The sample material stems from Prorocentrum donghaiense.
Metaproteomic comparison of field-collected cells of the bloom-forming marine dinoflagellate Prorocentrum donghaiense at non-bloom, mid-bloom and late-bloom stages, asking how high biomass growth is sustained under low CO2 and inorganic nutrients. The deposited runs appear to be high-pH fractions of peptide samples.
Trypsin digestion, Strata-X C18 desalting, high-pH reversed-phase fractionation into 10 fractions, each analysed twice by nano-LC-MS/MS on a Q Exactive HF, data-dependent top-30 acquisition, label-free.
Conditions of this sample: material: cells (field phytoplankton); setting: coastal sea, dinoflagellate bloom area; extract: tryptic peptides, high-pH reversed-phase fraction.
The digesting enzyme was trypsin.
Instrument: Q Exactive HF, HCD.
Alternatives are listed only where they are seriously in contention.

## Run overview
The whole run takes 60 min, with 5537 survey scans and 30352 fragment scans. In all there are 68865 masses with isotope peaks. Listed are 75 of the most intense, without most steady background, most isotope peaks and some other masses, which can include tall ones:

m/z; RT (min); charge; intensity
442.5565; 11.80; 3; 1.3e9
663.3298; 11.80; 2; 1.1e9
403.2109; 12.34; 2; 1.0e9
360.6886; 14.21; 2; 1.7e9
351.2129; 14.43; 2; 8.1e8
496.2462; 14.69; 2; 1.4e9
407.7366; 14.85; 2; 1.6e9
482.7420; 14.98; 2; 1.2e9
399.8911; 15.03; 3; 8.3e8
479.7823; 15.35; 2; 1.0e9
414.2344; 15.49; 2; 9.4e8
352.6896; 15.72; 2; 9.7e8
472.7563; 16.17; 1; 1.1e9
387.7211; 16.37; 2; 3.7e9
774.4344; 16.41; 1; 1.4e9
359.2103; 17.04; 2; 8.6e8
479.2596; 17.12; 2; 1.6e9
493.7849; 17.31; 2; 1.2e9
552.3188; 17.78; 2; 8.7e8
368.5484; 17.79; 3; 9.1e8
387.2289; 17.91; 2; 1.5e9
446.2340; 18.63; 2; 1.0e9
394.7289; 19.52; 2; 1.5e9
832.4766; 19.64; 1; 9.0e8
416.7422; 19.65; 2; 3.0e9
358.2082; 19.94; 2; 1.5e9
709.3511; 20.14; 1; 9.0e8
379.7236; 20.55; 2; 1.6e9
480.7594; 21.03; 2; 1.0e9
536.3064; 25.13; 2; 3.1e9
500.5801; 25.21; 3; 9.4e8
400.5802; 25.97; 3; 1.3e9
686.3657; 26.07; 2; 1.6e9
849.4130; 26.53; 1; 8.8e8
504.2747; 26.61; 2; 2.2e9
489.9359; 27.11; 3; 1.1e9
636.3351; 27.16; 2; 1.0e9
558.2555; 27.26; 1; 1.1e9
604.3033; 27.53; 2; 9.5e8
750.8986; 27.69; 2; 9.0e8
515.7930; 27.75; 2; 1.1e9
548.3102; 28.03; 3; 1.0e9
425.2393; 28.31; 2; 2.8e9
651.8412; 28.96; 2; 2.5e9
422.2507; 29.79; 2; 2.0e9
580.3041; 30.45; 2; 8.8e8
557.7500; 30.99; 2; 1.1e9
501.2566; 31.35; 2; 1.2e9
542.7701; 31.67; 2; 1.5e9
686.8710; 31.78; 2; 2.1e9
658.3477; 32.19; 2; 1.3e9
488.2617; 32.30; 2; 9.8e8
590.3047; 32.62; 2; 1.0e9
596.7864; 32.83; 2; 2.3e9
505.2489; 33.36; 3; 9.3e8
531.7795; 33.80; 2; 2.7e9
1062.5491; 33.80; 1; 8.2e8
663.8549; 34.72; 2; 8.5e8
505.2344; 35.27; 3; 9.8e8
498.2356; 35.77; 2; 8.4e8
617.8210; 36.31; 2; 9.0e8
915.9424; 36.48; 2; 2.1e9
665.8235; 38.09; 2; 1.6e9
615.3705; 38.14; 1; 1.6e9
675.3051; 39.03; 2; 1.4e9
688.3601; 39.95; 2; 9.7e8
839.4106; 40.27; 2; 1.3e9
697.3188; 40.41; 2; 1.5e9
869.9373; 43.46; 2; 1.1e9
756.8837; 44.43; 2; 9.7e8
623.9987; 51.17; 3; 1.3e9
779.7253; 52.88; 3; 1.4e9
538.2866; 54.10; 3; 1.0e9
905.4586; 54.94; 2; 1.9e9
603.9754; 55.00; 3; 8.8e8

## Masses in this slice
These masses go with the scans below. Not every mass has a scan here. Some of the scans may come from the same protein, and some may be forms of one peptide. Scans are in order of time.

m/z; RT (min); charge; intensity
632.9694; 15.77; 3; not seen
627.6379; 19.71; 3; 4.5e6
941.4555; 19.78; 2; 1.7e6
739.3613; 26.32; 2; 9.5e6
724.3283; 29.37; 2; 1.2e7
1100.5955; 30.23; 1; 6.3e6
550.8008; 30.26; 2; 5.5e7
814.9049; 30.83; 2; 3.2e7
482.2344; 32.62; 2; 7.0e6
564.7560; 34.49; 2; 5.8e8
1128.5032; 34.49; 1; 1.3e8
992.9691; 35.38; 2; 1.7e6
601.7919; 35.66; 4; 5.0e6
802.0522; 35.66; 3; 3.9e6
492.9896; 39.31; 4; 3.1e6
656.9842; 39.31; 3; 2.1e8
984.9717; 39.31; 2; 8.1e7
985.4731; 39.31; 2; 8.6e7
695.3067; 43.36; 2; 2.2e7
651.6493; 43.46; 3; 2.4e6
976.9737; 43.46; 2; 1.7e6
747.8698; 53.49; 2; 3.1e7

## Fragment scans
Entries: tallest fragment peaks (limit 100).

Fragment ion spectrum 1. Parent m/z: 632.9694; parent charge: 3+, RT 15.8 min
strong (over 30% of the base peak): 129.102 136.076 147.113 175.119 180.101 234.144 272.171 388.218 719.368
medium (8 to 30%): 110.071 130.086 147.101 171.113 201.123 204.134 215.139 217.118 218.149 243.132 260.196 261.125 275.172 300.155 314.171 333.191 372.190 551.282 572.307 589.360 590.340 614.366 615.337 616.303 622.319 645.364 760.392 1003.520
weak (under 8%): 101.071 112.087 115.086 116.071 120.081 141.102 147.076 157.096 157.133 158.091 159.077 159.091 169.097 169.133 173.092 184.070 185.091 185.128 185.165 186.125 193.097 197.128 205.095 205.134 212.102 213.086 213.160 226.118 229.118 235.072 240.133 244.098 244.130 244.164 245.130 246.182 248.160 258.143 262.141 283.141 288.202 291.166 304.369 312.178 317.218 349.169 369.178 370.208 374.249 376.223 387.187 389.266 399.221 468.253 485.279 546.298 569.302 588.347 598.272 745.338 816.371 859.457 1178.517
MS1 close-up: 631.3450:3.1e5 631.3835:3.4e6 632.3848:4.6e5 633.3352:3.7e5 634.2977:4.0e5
Candidate: KTEKDPDGGSYPAYPSGK
ID confidence: 0.90
Runners-up: none found
What each peak is: 129.102 -> y1-H2O | 130.086 -> y1-NH3 | 136.076 -> immonium Y | 147.113 -> y1 | 180.101 -> b3++ | 186.125 -> y2-H2O | 204.134 -> y2 | 205.134 -> y2 13C | 291.166 -> y3 | 370.208 -> y4-H2O | 388.218 -> y4 | 551.282 -> y5 | 622.319 -> y6 | 719.368 -> y7

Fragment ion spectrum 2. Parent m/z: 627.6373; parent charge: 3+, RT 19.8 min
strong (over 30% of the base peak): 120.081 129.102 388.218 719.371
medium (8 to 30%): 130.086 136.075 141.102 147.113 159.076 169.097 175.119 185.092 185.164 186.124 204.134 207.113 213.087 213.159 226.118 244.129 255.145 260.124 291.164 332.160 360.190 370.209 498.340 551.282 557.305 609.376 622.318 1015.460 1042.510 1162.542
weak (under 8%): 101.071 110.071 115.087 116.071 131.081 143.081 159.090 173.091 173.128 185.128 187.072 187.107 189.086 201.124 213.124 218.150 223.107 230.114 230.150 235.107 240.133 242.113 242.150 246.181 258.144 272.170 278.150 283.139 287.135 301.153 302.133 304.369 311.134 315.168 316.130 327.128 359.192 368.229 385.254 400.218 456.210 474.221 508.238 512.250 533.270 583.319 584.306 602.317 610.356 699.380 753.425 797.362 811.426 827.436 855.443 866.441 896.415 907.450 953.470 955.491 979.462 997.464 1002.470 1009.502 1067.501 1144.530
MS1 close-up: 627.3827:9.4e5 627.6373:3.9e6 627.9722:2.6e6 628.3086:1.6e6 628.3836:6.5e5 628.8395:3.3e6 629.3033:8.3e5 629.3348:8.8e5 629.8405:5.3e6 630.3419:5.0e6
Candidate: KTEKDPDGGSFPAYPSGK
ID confidence: 0.99
Runners-up: none found
What each peak is: 120.081 -> immonium F | 129.102 -> y1-H2O | 130.086 -> y1-NH3 | 136.075 -> immonium Y | 141.102 -> int(PA-CO) | 147.113 -> y1 | 169.097 -> int(PA) | 185.092 -> int(PS) | 186.124 -> y2-H2O | 187.107 -> y2-NH3 | 204.134 -> y2 | 207.113 -> int(SF-CO) | 213.087 -> int(DP) | 213.124 -> b2-NH3 | 230.150 -> b2 | 235.107 -> int(SF) | 240.133 -> int(EK-H2O) | 242.113 -> int(PSG) | 244.129 -> int(KD) | 258.144 -> int(EK) | 291.164 -> y3 | 327.128 -> int(PDGG) | 332.160 -> int(SFP) | 359.192 -> b3 | 360.190 -> y7++ | 370.209 -> y4-H2O | 388.218 -> y4 | 456.210 -> b9-NH3++ | 474.221 -> int(TEKD) | 508.238 -> b10++ | 533.270 -> y5-H2O | 551.282 -> y5 | 584.306 -> b5-H2O | 602.317 -> b5 | 622.318 -> y6 | 719.371 -> y7 | 797.362 -> b7-NH3 | 866.441 -> y8 | 953.470 -> y9 | 997.464 -> b10-H2O | 1015.460 -> b10 | 1144.530 -> b11-H2O | 1162.542 -> b11

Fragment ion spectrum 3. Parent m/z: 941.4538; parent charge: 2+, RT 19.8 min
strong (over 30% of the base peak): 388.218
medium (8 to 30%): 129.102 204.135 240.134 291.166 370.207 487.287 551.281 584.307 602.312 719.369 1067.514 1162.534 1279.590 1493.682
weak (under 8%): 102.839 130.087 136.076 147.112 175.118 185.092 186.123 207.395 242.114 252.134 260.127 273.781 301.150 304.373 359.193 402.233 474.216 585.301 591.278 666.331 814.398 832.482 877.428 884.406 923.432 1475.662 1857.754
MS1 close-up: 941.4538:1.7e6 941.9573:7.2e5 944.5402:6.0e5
Candidate: KTEKDPDGGSFPAYPSGK as its M+1 isotope
ID confidence: 0.99
Runners-up: none found
What each peak is: 129.102 -> y1-H2O | 130.087 -> y1-NH3 | 136.076 -> immonium Y | 147.112 -> y1 | 185.092 -> int(PS) | 186.123 -> y2-H2O | 204.135 -> y2 | 242.114 -> int(PSG) | 291.166 -> y3 | 359.193 -> b3 | 370.207 -> y4-H2O | 388.218 -> y4 | 474.216 -> int(TEKD) | 487.287 -> b4 | 551.281 -> y5 | 584.307 -> b5-H2O | 602.312 -> b5 | 719.369 -> y7 | 814.398 -> b7 | 1067.514 -> y11 | 1162.534 -> b11 | 1279.590 -> y13 | 1475.662 -> b14-H2O | 1493.682 -> b14

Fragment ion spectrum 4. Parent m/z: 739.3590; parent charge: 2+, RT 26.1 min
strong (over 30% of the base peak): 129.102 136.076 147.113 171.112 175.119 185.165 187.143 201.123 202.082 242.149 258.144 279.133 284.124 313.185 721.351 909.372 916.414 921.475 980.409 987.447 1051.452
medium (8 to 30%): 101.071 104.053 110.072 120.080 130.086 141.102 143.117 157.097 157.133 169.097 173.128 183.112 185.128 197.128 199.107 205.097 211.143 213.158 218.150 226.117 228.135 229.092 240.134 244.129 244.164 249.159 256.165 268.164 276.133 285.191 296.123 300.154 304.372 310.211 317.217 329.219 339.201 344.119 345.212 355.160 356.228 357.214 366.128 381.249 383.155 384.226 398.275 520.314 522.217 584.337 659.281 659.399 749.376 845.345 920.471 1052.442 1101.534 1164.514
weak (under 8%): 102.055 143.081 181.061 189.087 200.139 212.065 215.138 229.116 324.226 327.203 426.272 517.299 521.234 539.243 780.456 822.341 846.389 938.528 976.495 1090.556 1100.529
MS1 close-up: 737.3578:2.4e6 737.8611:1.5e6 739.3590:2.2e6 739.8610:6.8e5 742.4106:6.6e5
Candidate: SAGGGGGGGGLTMAEVAK as its M+1 isotope
ID confidence: 0.90
Runners-up: none found
What each peak is: 102.055 -> immonium E | 104.053 -> immonium M | 129.102 -> y1-H2O | 130.086 -> y1-NH3 | 147.113 -> y1 | 200.139 -> y2-H2O | 201.123 -> y2-NH3 | 218.150 -> y2 | 317.217 -> y3 | 517.299 -> y5 | 749.376 -> y7 | 1090.556 -> y12

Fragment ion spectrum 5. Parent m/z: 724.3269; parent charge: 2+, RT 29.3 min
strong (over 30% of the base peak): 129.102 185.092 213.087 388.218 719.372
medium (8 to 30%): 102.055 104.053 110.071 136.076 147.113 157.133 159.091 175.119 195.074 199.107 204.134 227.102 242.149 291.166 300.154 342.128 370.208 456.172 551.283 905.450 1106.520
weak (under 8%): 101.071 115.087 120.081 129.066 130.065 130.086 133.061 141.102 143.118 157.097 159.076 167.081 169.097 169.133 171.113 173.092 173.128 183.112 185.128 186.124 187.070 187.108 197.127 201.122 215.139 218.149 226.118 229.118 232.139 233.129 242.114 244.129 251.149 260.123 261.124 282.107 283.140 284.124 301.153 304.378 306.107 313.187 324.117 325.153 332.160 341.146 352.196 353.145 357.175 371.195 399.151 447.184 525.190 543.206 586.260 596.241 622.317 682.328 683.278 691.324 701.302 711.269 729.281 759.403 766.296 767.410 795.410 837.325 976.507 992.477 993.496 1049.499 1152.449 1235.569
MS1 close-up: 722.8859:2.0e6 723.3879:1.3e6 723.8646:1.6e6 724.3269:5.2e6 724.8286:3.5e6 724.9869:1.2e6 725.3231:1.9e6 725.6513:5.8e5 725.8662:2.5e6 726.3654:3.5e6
Candidate: DPEGGSWPAYPSGK
ID confidence: 0.99
Runners-up: none found
What each peak is: 102.055 -> immonium E | 129.102 -> y1-H2O | 130.086 -> y1-NH3 | 136.076 -> immonium Y | 141.102 -> int(PA-CO) | 147.113 -> y1 | 159.076 -> int(EG-CO) | 159.091 -> immonium W | 169.097 -> int(PA) | 185.092 -> a2 | 186.124 -> y2-H2O | 187.070 -> int(EG) | 187.108 -> y2-NH3 | 195.074 -> b2-H2O | 199.107 -> int(PE-CO) | 204.134 -> y2 | 213.087 -> b2 | 227.102 -> int(PE) | 233.129 -> int(YP-CO) | 242.114 -> int(PSG) | 261.124 -> int(YP) | 284.124 -> int(PEG) | 291.166 -> y3 | 324.117 -> b3-H2O | 332.160 -> int(PAY) | 341.146 -> int(PEGG) | 342.128 -> b3 | 370.208 -> y4-H2O | 371.195 -> y4-NH3 | 388.218 -> y4 | 399.151 -> b4 | 456.172 -> b5 | 525.190 -> b6-H2O | 543.206 -> b6 | 551.283 -> y5 | 622.317 -> y6 | 711.269 -> b7-H2O | 719.372 -> y7 | 729.281 -> b7 | 905.450 -> y8 | 992.477 -> y9 | 1049.499 -> y10 | 1106.520 -> y11 | 1235.569 -> y12

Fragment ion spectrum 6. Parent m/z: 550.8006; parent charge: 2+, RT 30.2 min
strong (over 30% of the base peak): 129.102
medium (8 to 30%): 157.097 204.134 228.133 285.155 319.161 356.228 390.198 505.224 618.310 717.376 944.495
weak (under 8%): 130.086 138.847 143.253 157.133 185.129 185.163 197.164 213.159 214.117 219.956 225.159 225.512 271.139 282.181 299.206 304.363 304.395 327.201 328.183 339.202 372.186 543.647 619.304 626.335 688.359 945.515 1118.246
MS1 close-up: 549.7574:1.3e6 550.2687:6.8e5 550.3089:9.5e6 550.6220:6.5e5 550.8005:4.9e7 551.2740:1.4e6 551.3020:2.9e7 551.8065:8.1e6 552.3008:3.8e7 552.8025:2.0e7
Candidate: GVGGLVLDAN[Deamidated]GK
ID confidence: 0.99
Runners-up: none found
What each peak is: 129.102 -> a2 | 130.086 -> y1-NH3 | 157.097 -> b2 | 185.163 -> int(LV-CO) | 204.134 -> y2 | 213.159 -> int(LV) | 214.117 -> b3 | 228.133 -> int(GGL) | 271.139 -> b4 | 319.161 -> y3 | 327.201 -> int(VGGL) | 372.186 -> y4-H2O | 390.198 -> y4 | 505.224 -> y5 | 618.310 -> y6 | 717.376 -> y7 | 944.495 -> y10

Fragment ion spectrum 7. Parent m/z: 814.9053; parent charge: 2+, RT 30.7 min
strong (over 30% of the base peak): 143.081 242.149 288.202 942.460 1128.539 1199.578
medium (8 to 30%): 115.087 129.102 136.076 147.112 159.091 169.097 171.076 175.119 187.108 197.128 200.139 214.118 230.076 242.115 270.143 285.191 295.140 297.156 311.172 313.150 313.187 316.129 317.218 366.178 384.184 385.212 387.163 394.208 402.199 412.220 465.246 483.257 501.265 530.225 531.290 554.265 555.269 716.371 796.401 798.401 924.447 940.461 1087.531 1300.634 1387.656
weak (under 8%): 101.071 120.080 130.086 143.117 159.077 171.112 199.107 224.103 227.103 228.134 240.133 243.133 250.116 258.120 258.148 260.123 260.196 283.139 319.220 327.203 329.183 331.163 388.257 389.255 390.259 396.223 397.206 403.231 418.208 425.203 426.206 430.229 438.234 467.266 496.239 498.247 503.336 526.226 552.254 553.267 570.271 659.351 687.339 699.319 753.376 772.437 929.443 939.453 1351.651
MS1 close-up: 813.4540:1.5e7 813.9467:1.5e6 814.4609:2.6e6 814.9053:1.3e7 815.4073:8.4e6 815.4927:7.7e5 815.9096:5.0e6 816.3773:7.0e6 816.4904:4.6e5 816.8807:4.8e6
Candidate: none found

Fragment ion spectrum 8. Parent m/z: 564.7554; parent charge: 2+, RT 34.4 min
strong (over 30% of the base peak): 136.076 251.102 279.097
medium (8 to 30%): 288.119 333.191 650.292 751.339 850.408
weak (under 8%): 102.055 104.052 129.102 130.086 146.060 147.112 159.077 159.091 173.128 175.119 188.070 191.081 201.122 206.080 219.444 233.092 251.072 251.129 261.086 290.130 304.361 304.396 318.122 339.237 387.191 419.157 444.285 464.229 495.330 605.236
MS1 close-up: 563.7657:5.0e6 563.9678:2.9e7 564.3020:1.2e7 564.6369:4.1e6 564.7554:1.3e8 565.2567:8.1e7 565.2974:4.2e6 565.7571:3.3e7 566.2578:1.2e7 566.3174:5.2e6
Candidate: DYVTGEMWK
ID confidence: 0.99
Runners-up: none found
What each peak is: 102.055 -> immonium E | 104.052 -> immonium M | 129.102 -> y1-H2O | 130.086 -> y1-NH3 | 136.076 -> immonium Y | 147.112 -> y1 | 159.077 -> int(TG) | 159.091 -> immonium W | 173.128 -> int(VT-CO) | 201.122 -> int(VT) | 251.102 -> a2 | 261.086 -> b2-H2O | 279.097 -> b2 | 288.119 -> int(TGE) | 333.191 -> y2 | 419.157 -> int(TGEM) | 464.229 -> y3 | 650.292 -> y5 | 751.339 -> y6 | 850.408 -> y7

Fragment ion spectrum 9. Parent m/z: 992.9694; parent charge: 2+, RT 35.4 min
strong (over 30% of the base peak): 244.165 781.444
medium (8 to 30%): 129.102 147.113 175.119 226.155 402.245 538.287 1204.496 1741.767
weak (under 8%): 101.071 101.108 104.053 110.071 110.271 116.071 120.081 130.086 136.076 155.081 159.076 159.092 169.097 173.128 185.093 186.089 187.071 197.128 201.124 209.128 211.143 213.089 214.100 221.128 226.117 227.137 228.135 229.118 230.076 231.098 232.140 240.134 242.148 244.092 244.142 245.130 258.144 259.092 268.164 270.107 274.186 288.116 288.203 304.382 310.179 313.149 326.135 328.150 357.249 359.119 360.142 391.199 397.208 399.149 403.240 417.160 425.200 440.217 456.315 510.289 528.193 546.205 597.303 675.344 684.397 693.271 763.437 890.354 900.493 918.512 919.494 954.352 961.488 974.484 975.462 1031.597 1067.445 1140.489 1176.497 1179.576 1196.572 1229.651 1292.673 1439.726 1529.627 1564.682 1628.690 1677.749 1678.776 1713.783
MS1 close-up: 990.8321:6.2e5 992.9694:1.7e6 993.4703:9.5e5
Candidate: DATEEFNM[Oxidation]IHPP[Oxidation]DVIPK
ID confidence: 0.65
Runners-up: DATEEFNM[Oxidation]IHP[Oxidation]PDVIPK (confidence 0.05)
What each peak is for the leading candidate: 101.108 -> immonium K | 104.053 -> immonium M | 110.071 -> immonium H | 120.081 -> immonium F | 129.102 -> y1-H2O | 130.086 -> y1-NH3 | 147.113 -> y1 | 159.076 -> a2 | 187.071 -> b2 | 211.143 -> int(IP) | 213.089 -> int(TE-H2O) | 226.155 -> y2-H2O | 227.137 -> y2-NH3 | 231.098 -> int(TE) | 244.165 -> y2 | 259.092 -> int(EE) | 270.107 -> b3-H2O | 288.116 -> b3 | 326.135 -> int(PP[Oxidation]D) | 328.150 -> int(P[Oxidation]DV) | 357.249 -> y3 | 360.142 -> int(TEE) | 399.149 -> b4-H2O | 417.160 -> b4 | 425.200 -> int(PP[Oxidation]DV) | 456.315 -> y4 | 528.193 -> b5-H2O | 538.287 -> int(PP[Oxidation]DVI) | 546.205 -> b5 | 684.397 -> y6 | 693.271 -> b6 | 763.437 -> y7-H2O | 781.444 -> y7 | 890.354 -> b8-CH4SO | 900.493 -> y8-H2O | 918.512 -> y8 | 954.352 -> b8 | 1031.597 -> y9 | 1067.445 -> b9 | 1140.489 -> b10-CH4SO | 1176.497 -> a10 | 1204.496 -> b10 | 1292.673 -> y11 | 1439.726 -> y12 | 1529.627 -> b13 | 1564.682 -> b14-CH4SO | 1628.690 -> b14 | 1713.783 -> a15 | 1741.767 -> b15

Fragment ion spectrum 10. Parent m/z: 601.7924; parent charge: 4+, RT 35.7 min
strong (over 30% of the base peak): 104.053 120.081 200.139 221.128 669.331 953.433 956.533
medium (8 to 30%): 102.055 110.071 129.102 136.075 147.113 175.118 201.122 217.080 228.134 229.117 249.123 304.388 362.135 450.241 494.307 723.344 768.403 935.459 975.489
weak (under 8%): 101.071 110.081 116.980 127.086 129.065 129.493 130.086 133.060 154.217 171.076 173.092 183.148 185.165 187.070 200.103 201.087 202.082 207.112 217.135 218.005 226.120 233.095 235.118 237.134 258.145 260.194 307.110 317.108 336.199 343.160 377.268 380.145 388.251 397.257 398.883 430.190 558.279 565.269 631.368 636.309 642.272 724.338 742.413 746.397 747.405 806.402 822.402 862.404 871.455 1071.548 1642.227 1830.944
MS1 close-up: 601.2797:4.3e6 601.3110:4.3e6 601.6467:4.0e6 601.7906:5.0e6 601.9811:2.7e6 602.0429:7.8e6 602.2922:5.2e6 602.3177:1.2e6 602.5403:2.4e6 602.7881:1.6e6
Candidate: TDAEAATMIDSNIDPIDHPHIK
ID confidence: 0.90
Runners-up: none found
What each peak is: 102.055 -> immonium E | 104.053 -> immonium M | 110.071 -> immonium H | 129.102 -> y1-H2O | 130.086 -> y1-NH3 | 147.113 -> y1 | 217.080 -> b2 | 260.194 -> y2 | 317.108 -> int(DSN) | 343.160 -> int(NID) | 397.257 -> y3 | 430.190 -> int(IDSN) | 494.307 -> y4 | 631.368 -> y5 | 642.272 -> b7-H2O | 746.397 -> y6 | 956.533 -> y8 | 1071.548 -> y9

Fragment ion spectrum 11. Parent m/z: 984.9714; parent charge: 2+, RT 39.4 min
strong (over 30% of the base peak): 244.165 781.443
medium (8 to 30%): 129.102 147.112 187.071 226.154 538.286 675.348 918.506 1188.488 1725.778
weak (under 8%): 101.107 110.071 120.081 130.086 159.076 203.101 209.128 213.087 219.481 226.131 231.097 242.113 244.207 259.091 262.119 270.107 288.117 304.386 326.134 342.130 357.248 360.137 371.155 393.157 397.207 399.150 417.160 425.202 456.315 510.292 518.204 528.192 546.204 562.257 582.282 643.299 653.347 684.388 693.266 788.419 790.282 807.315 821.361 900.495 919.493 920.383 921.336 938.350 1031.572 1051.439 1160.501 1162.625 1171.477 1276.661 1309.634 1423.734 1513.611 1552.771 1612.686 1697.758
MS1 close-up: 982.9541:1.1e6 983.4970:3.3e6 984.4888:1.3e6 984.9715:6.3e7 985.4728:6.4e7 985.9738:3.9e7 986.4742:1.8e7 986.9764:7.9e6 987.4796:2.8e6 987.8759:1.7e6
Candidate: DATEEFNMIHPP[Oxidation]DVIPK
ID confidence: 0.95
Runners-up: none found
What each peak is: 101.107 -> immonium K | 110.071 -> immonium H | 120.081 -> immonium F | 129.102 -> y1-H2O | 130.086 -> y1-NH3 | 147.112 -> y1 | 159.076 -> a2 | 187.071 -> b2 | 203.101 -> int(TE-CO) | 213.087 -> int(TE-H2O) | 226.154 -> y2-H2O | 231.097 -> int(TE) | 244.165 -> y2 | 259.091 -> int(EE) | 262.119 -> int(FN) | 270.107 -> b3-H2O | 288.117 -> b3 | 326.134 -> int(PP[Oxidation]D) | 342.130 -> int(TEE-H2O) | 357.248 -> y3 | 360.137 -> int(TEE) | 393.157 -> int(FNM) | 399.150 -> b4-H2O | 417.160 -> b4 | 425.202 -> int(PP[Oxidation]DV) | 456.315 -> y4 | 518.204 -> a5 | 528.192 -> b5-H2O | 538.286 -> int(PP[Oxidation]DVI) | 546.204 -> b5 | 684.388 -> y6 | 693.266 -> b6 | 781.443 -> y7 | 790.282 -> b7-NH3 | 807.315 -> b7 | 900.495 -> y8-H2O | 918.506 -> y8 | 921.336 -> b8-NH3 | 938.350 -> b8 | 1031.572 -> y9 | 1051.439 -> b9 | 1160.501 -> a10 | 1162.625 -> y10 | 1171.477 -> b10-NH3 | 1188.488 -> b10 | 1276.661 -> y11 | 1423.734 -> y12 | 1513.611 -> b13 | 1552.771 -> y13 | 1612.686 -> b14 | 1725.778 -> b15

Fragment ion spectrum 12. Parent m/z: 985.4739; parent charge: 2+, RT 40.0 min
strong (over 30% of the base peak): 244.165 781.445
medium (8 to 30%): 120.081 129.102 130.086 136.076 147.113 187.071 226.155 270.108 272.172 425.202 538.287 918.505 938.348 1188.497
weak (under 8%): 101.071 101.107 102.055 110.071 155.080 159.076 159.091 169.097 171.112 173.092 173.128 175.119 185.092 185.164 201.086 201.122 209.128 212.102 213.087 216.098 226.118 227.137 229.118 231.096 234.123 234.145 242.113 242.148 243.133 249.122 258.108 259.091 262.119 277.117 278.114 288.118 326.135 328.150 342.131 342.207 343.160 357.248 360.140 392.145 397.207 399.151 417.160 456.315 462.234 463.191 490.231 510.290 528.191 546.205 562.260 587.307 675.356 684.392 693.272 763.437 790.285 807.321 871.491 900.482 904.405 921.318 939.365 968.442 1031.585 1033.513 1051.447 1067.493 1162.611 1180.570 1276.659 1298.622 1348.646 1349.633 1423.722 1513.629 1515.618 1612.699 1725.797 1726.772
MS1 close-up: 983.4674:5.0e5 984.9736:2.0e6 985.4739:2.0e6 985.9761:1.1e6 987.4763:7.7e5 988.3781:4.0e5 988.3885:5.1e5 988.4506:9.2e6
Candidate: DATEEFNMIHPP[Oxidation]DVIPK as its M+1 isotope
ID confidence: 0.95
Runners-up: none found
What each peak is: 101.107 -> immonium K | 102.055 -> immonium E | 110.071 -> immonium H | 120.081 -> immonium F | 129.102 -> y1-H2O | 130.086 -> y1-NH3 | 147.113 -> y1 | 155.080 -> int(AT-H2O) | 159.076 -> a2 | 173.092 -> int(AT) | 187.071 -> b2 | 213.087 -> int(TE-H2O) | 226.155 -> y2-H2O | 227.137 -> y2-NH3 | 231.096 -> int(TE) | 234.123 -> int(FN-CO) | 244.165 -> y2 | 249.122 -> int(EF-CO) | 259.091 -> int(EE) | 262.119 -> int(FN) | 270.108 -> b3-H2O | 277.117 -> int(EF) | 288.118 -> b3 | 326.135 -> int(PP[Oxidation]D) | 328.150 -> int(P[Oxidation]DV) | 342.131 -> int(TEE-H2O) | 357.248 -> y3 | 360.140 -> int(TEE) | 399.151 -> b4-H2O | 417.160 -> b4 | 425.202 -> int(PP[Oxidation]DV) | 456.315 -> y4 | 463.191 -> int(HPP[Oxidation]D) | 528.191 -> b5-H2O | 538.287 -> int(PP[Oxidation]DVI) | 546.205 -> b5 | 684.392 -> y6 | 693.272 -> b6 | 763.437 -> y7-H2O | 781.445 -> y7 | 790.285 -> b7-NH3 | 807.321 -> b7 | 900.482 -> y8-H2O | 918.505 -> y8 | 921.318 -> b8-NH3 | 938.348 -> b8 | 1031.585 -> y9 | 1051.447 -> b9 | 1162.611 -> y10 | 1188.497 -> b10 | 1276.659 -> y11 | 1423.722 -> y12 | 1513.629 -> b13 | 1612.699 -> b14 | 1725.797 -> b15

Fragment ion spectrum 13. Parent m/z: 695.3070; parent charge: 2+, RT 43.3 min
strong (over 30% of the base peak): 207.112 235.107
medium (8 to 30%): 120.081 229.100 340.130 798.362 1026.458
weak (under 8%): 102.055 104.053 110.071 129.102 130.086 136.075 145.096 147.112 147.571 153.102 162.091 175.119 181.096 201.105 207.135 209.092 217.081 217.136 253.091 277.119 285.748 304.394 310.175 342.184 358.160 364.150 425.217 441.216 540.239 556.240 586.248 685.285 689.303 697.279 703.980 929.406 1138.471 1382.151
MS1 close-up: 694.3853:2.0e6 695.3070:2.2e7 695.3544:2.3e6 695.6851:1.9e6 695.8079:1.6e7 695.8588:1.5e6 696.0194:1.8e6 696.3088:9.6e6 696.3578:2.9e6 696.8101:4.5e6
Candidate: AFEPM[Oxidation]LEDMYK
ID confidence: 0.90
Runners-up: AFEP[Oxidation]MLEDMYK (confidence 0.05)
What each peak is for the leading candidate: 102.055 -> immonium E | 104.053 -> immonium M | 120.081 -> immonium F | 129.102 -> y1-H2O | 130.086 -> y1-NH3 | 136.075 -> immonium Y | 147.112 -> y1 | 201.105 -> b2-H2O | 310.175 -> y2 | 358.160 -> int(LED) | 441.216 -> y3 | 556.240 -> y4 | 586.248 -> y9++ | 685.285 -> y5 | 798.362 -> y6

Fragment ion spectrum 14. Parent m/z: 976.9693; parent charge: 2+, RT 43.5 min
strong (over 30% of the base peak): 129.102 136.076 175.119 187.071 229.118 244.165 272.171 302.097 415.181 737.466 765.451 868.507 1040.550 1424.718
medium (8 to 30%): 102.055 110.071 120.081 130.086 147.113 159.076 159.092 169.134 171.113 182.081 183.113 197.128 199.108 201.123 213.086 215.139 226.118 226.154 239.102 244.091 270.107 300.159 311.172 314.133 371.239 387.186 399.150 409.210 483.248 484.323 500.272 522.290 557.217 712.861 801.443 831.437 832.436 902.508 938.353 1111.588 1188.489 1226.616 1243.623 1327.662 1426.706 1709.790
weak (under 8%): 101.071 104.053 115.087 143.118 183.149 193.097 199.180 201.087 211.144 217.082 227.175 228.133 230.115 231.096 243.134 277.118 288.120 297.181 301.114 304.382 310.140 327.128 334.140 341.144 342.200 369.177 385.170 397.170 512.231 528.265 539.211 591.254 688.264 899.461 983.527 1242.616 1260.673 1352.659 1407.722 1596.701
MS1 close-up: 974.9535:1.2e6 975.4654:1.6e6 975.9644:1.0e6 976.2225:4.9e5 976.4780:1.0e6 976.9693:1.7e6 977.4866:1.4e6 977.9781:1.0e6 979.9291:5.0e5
Compared with scan 11, this peptide measures about 16.00 Da lighter. The peaks in common include that scan's b2, b3, b8, b10, y1 and y2. Moved by the same mass: scan 11's b14 to 1596.701, b15 to 1709.790, y7 to 765.451, y8 to 902.508, y11 to 1260.673.
Candidate: DATEEFNMIHPPDVIPK
ID confidence: 0.90
Runners-up: none found
What each peak is: 102.055 -> immonium E | 104.053 -> immonium M | 110.071 -> immonium H | 120.081 -> immonium F | 129.102 -> y1-H2O | 130.086 -> y1-NH3 | 147.113 -> y1 | 159.076 -> a2 | 187.071 -> b2 | 226.154 -> y2-H2O | 244.165 -> y2 | 270.107 -> b3-H2O | 288.120 -> b3 | 310.140 -> int(PPD) | 399.150 -> b4-H2O | 409.210 -> int(PPDV) | 522.290 -> int(PPDVI) | 765.451 -> y7 | 902.508 -> y8 | 938.353 -> b8 | 1188.489 -> b10 | 1260.673 -> y11 | 1407.722 -> y12 | 1596.701 -> b14 | 1709.790 -> b15

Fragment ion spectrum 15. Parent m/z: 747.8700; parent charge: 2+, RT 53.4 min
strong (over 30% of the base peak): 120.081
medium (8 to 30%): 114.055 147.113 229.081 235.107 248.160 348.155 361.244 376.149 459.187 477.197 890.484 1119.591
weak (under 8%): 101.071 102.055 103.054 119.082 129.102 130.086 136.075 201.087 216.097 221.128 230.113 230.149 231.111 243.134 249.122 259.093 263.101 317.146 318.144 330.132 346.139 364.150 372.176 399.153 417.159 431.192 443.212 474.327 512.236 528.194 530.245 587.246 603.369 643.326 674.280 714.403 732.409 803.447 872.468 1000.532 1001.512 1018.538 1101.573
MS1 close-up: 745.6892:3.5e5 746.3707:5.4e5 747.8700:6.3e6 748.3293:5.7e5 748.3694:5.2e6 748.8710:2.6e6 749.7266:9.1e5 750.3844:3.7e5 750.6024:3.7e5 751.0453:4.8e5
Candidate: [Acetyl]-ADFTQSAEELLTK
ID confidence: 0.99
Runners-up: none found
What each peak is: 101.071 -> immonium Q | 102.055 -> immonium E | 114.055 -> b1 | 120.081 -> immonium F | 129.102 -> y1-H2O | 130.086 -> y1-NH3 | 147.113 -> y1 | 201.087 -> a2 | 216.097 -> int(QS) | 221.128 -> int(FT-CO) | 229.081 -> b2 | 230.113 -> int(TQ) | 230.149 -> y2-H2O | 231.111 -> int(FT-H2O) | 235.107 -> int(DF-CO) | 243.134 -> int(EL) | 248.160 -> y2 | 249.122 -> int(FT) | 259.093 -> int(EE) | 263.101 -> int(DF) | 317.146 -> int(TQS) | 346.139 -> int(DFT-H2O) | 348.155 -> a3 | 361.244 -> y3 | 364.150 -> int(DFT) | 372.176 -> int(EEL) | 376.149 -> b3 | 417.159 -> int(SAEE) | 443.212 -> int(AEEL) | 459.187 -> b4-H2O | 474.327 -> y4 | 477.197 -> b4 | 587.246 -> b5-H2O | 603.369 -> y5 | 674.280 -> b6-H2O | 714.403 -> y6-H2O | 732.409 -> y6 | 803.447 -> y7 | 872.468 -> y8-H2O | 890.484 -> y8 | 1000.532 -> y9-H2O | 1001.512 -> y9-NH3 | 1018.538 -> y9 | 1101.573 -> y10-H2O | 1119.591 -> y10

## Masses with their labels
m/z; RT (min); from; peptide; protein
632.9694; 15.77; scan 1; KTEKDPDGGSYPAYPSGK; Cytochrome b5 heme-binding domain-containing protein (A0ABN9PSL7)
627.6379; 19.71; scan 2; KTEKDPDGGSFPAYPSGK; a variant or close relative of Cytochrome b5 heme-binding domain-containing protein (A0ABN9PSL7)
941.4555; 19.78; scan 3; KTEKDPDGGSFPAYPSGK as its M+1 isotope; a variant or close relative of Cytochrome b5 heme-binding domain-containing protein (A0ABN9PSL7)
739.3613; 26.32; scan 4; SAGGGGGGGGLTMAEVAK as its M+1 isotope; a variant or close relative of Cytochrome b5 heme-binding domain-containing protein (A0ABN9PSL7)
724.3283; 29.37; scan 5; DPEGGSWPAYPSGK; a variant or close relative of Cytochrome b5 heme-binding domain-containing protein (A0ABN9PSL7)
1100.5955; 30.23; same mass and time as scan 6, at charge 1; GVGGLVLDAN[Deamidated]GK; Cytochrome b5 heme-binding domain-containing protein (A0ABN9PSL7)
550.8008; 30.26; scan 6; GVGGLVLDAN[Deamidated]GK; Cytochrome b5 heme-binding domain-containing protein (A0ABN9PSL7)
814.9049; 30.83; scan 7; unknown; -
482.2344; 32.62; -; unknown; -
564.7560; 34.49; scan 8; DYVTGEMWK; Cytochrome b5 heme-binding domain-containing protein (A0ABN9PSL7)
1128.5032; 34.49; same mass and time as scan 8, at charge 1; DYVTGEMWK; Cytochrome b5 heme-binding domain-containing protein (A0ABN9PSL7)
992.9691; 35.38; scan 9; DATEEFNM[Oxidation]IHPP[Oxidation]DVIPK (uncertain); Cytochrome b5 heme-binding domain-containing protein (A0ABN9PSL7), if the peptide is right
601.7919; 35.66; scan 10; TDAEAATMIDSNIDPIDHPHIK; isocitrate lyase (A0ABN9U5Q3)
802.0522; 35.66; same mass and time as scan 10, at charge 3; TDAEAATMIDSNIDPIDHPHIK; isocitrate lyase (A0ABN9U5Q3)
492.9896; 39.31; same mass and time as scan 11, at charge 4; DATEEFNMIHPP[Oxidation]DVIPK; Cytochrome b5 heme-binding domain-containing protein (A0ABN9PSL7)
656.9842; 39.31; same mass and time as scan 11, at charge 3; DATEEFNMIHPP[Oxidation]DVIPK; Cytochrome b5 heme-binding domain-containing protein (A0ABN9PSL7)
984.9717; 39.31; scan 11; DATEEFNMIHPP[Oxidation]DVIPK; Cytochrome b5 heme-binding domain-containing protein (A0ABN9PSL7)
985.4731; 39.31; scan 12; DATEEFNMIHPP[Oxidation]DVIPK as its M+1 isotope; Cytochrome b5 heme-binding domain-containing protein (A0ABN9PSL7)
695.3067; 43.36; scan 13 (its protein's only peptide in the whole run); AFEPM[Oxidation]LEDMYK (site uncertain); Thioredoxin domain-containing protein (A0ABN9WS39) (rests on one peptide)
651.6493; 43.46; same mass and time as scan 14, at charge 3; DATEEFNMIHPPDVIPK; Cytochrome b5 heme-binding domain-containing protein (A0ABN9PSL7)
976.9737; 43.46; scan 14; DATEEFNMIHPPDVIPK; Cytochrome b5 heme-binding domain-containing protein (A0ABN9PSL7)
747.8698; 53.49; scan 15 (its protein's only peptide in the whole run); [Acetyl]-ADFTQSAEELLTK; Tudor domain-containing protein (A0ABN9PDL0) (rests on one peptide)

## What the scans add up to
- Scans 1, 2, 3, 4, 5, 6, 8, 11, 12 and 14: 7 peptides of Cytochrome b5 heme-binding domain-containing protein (PCOR1329_LOCUS5604, A0ABN9PSL7, Prorocentrum cordatum) or of its close relatives. Scan 9 may belong here too.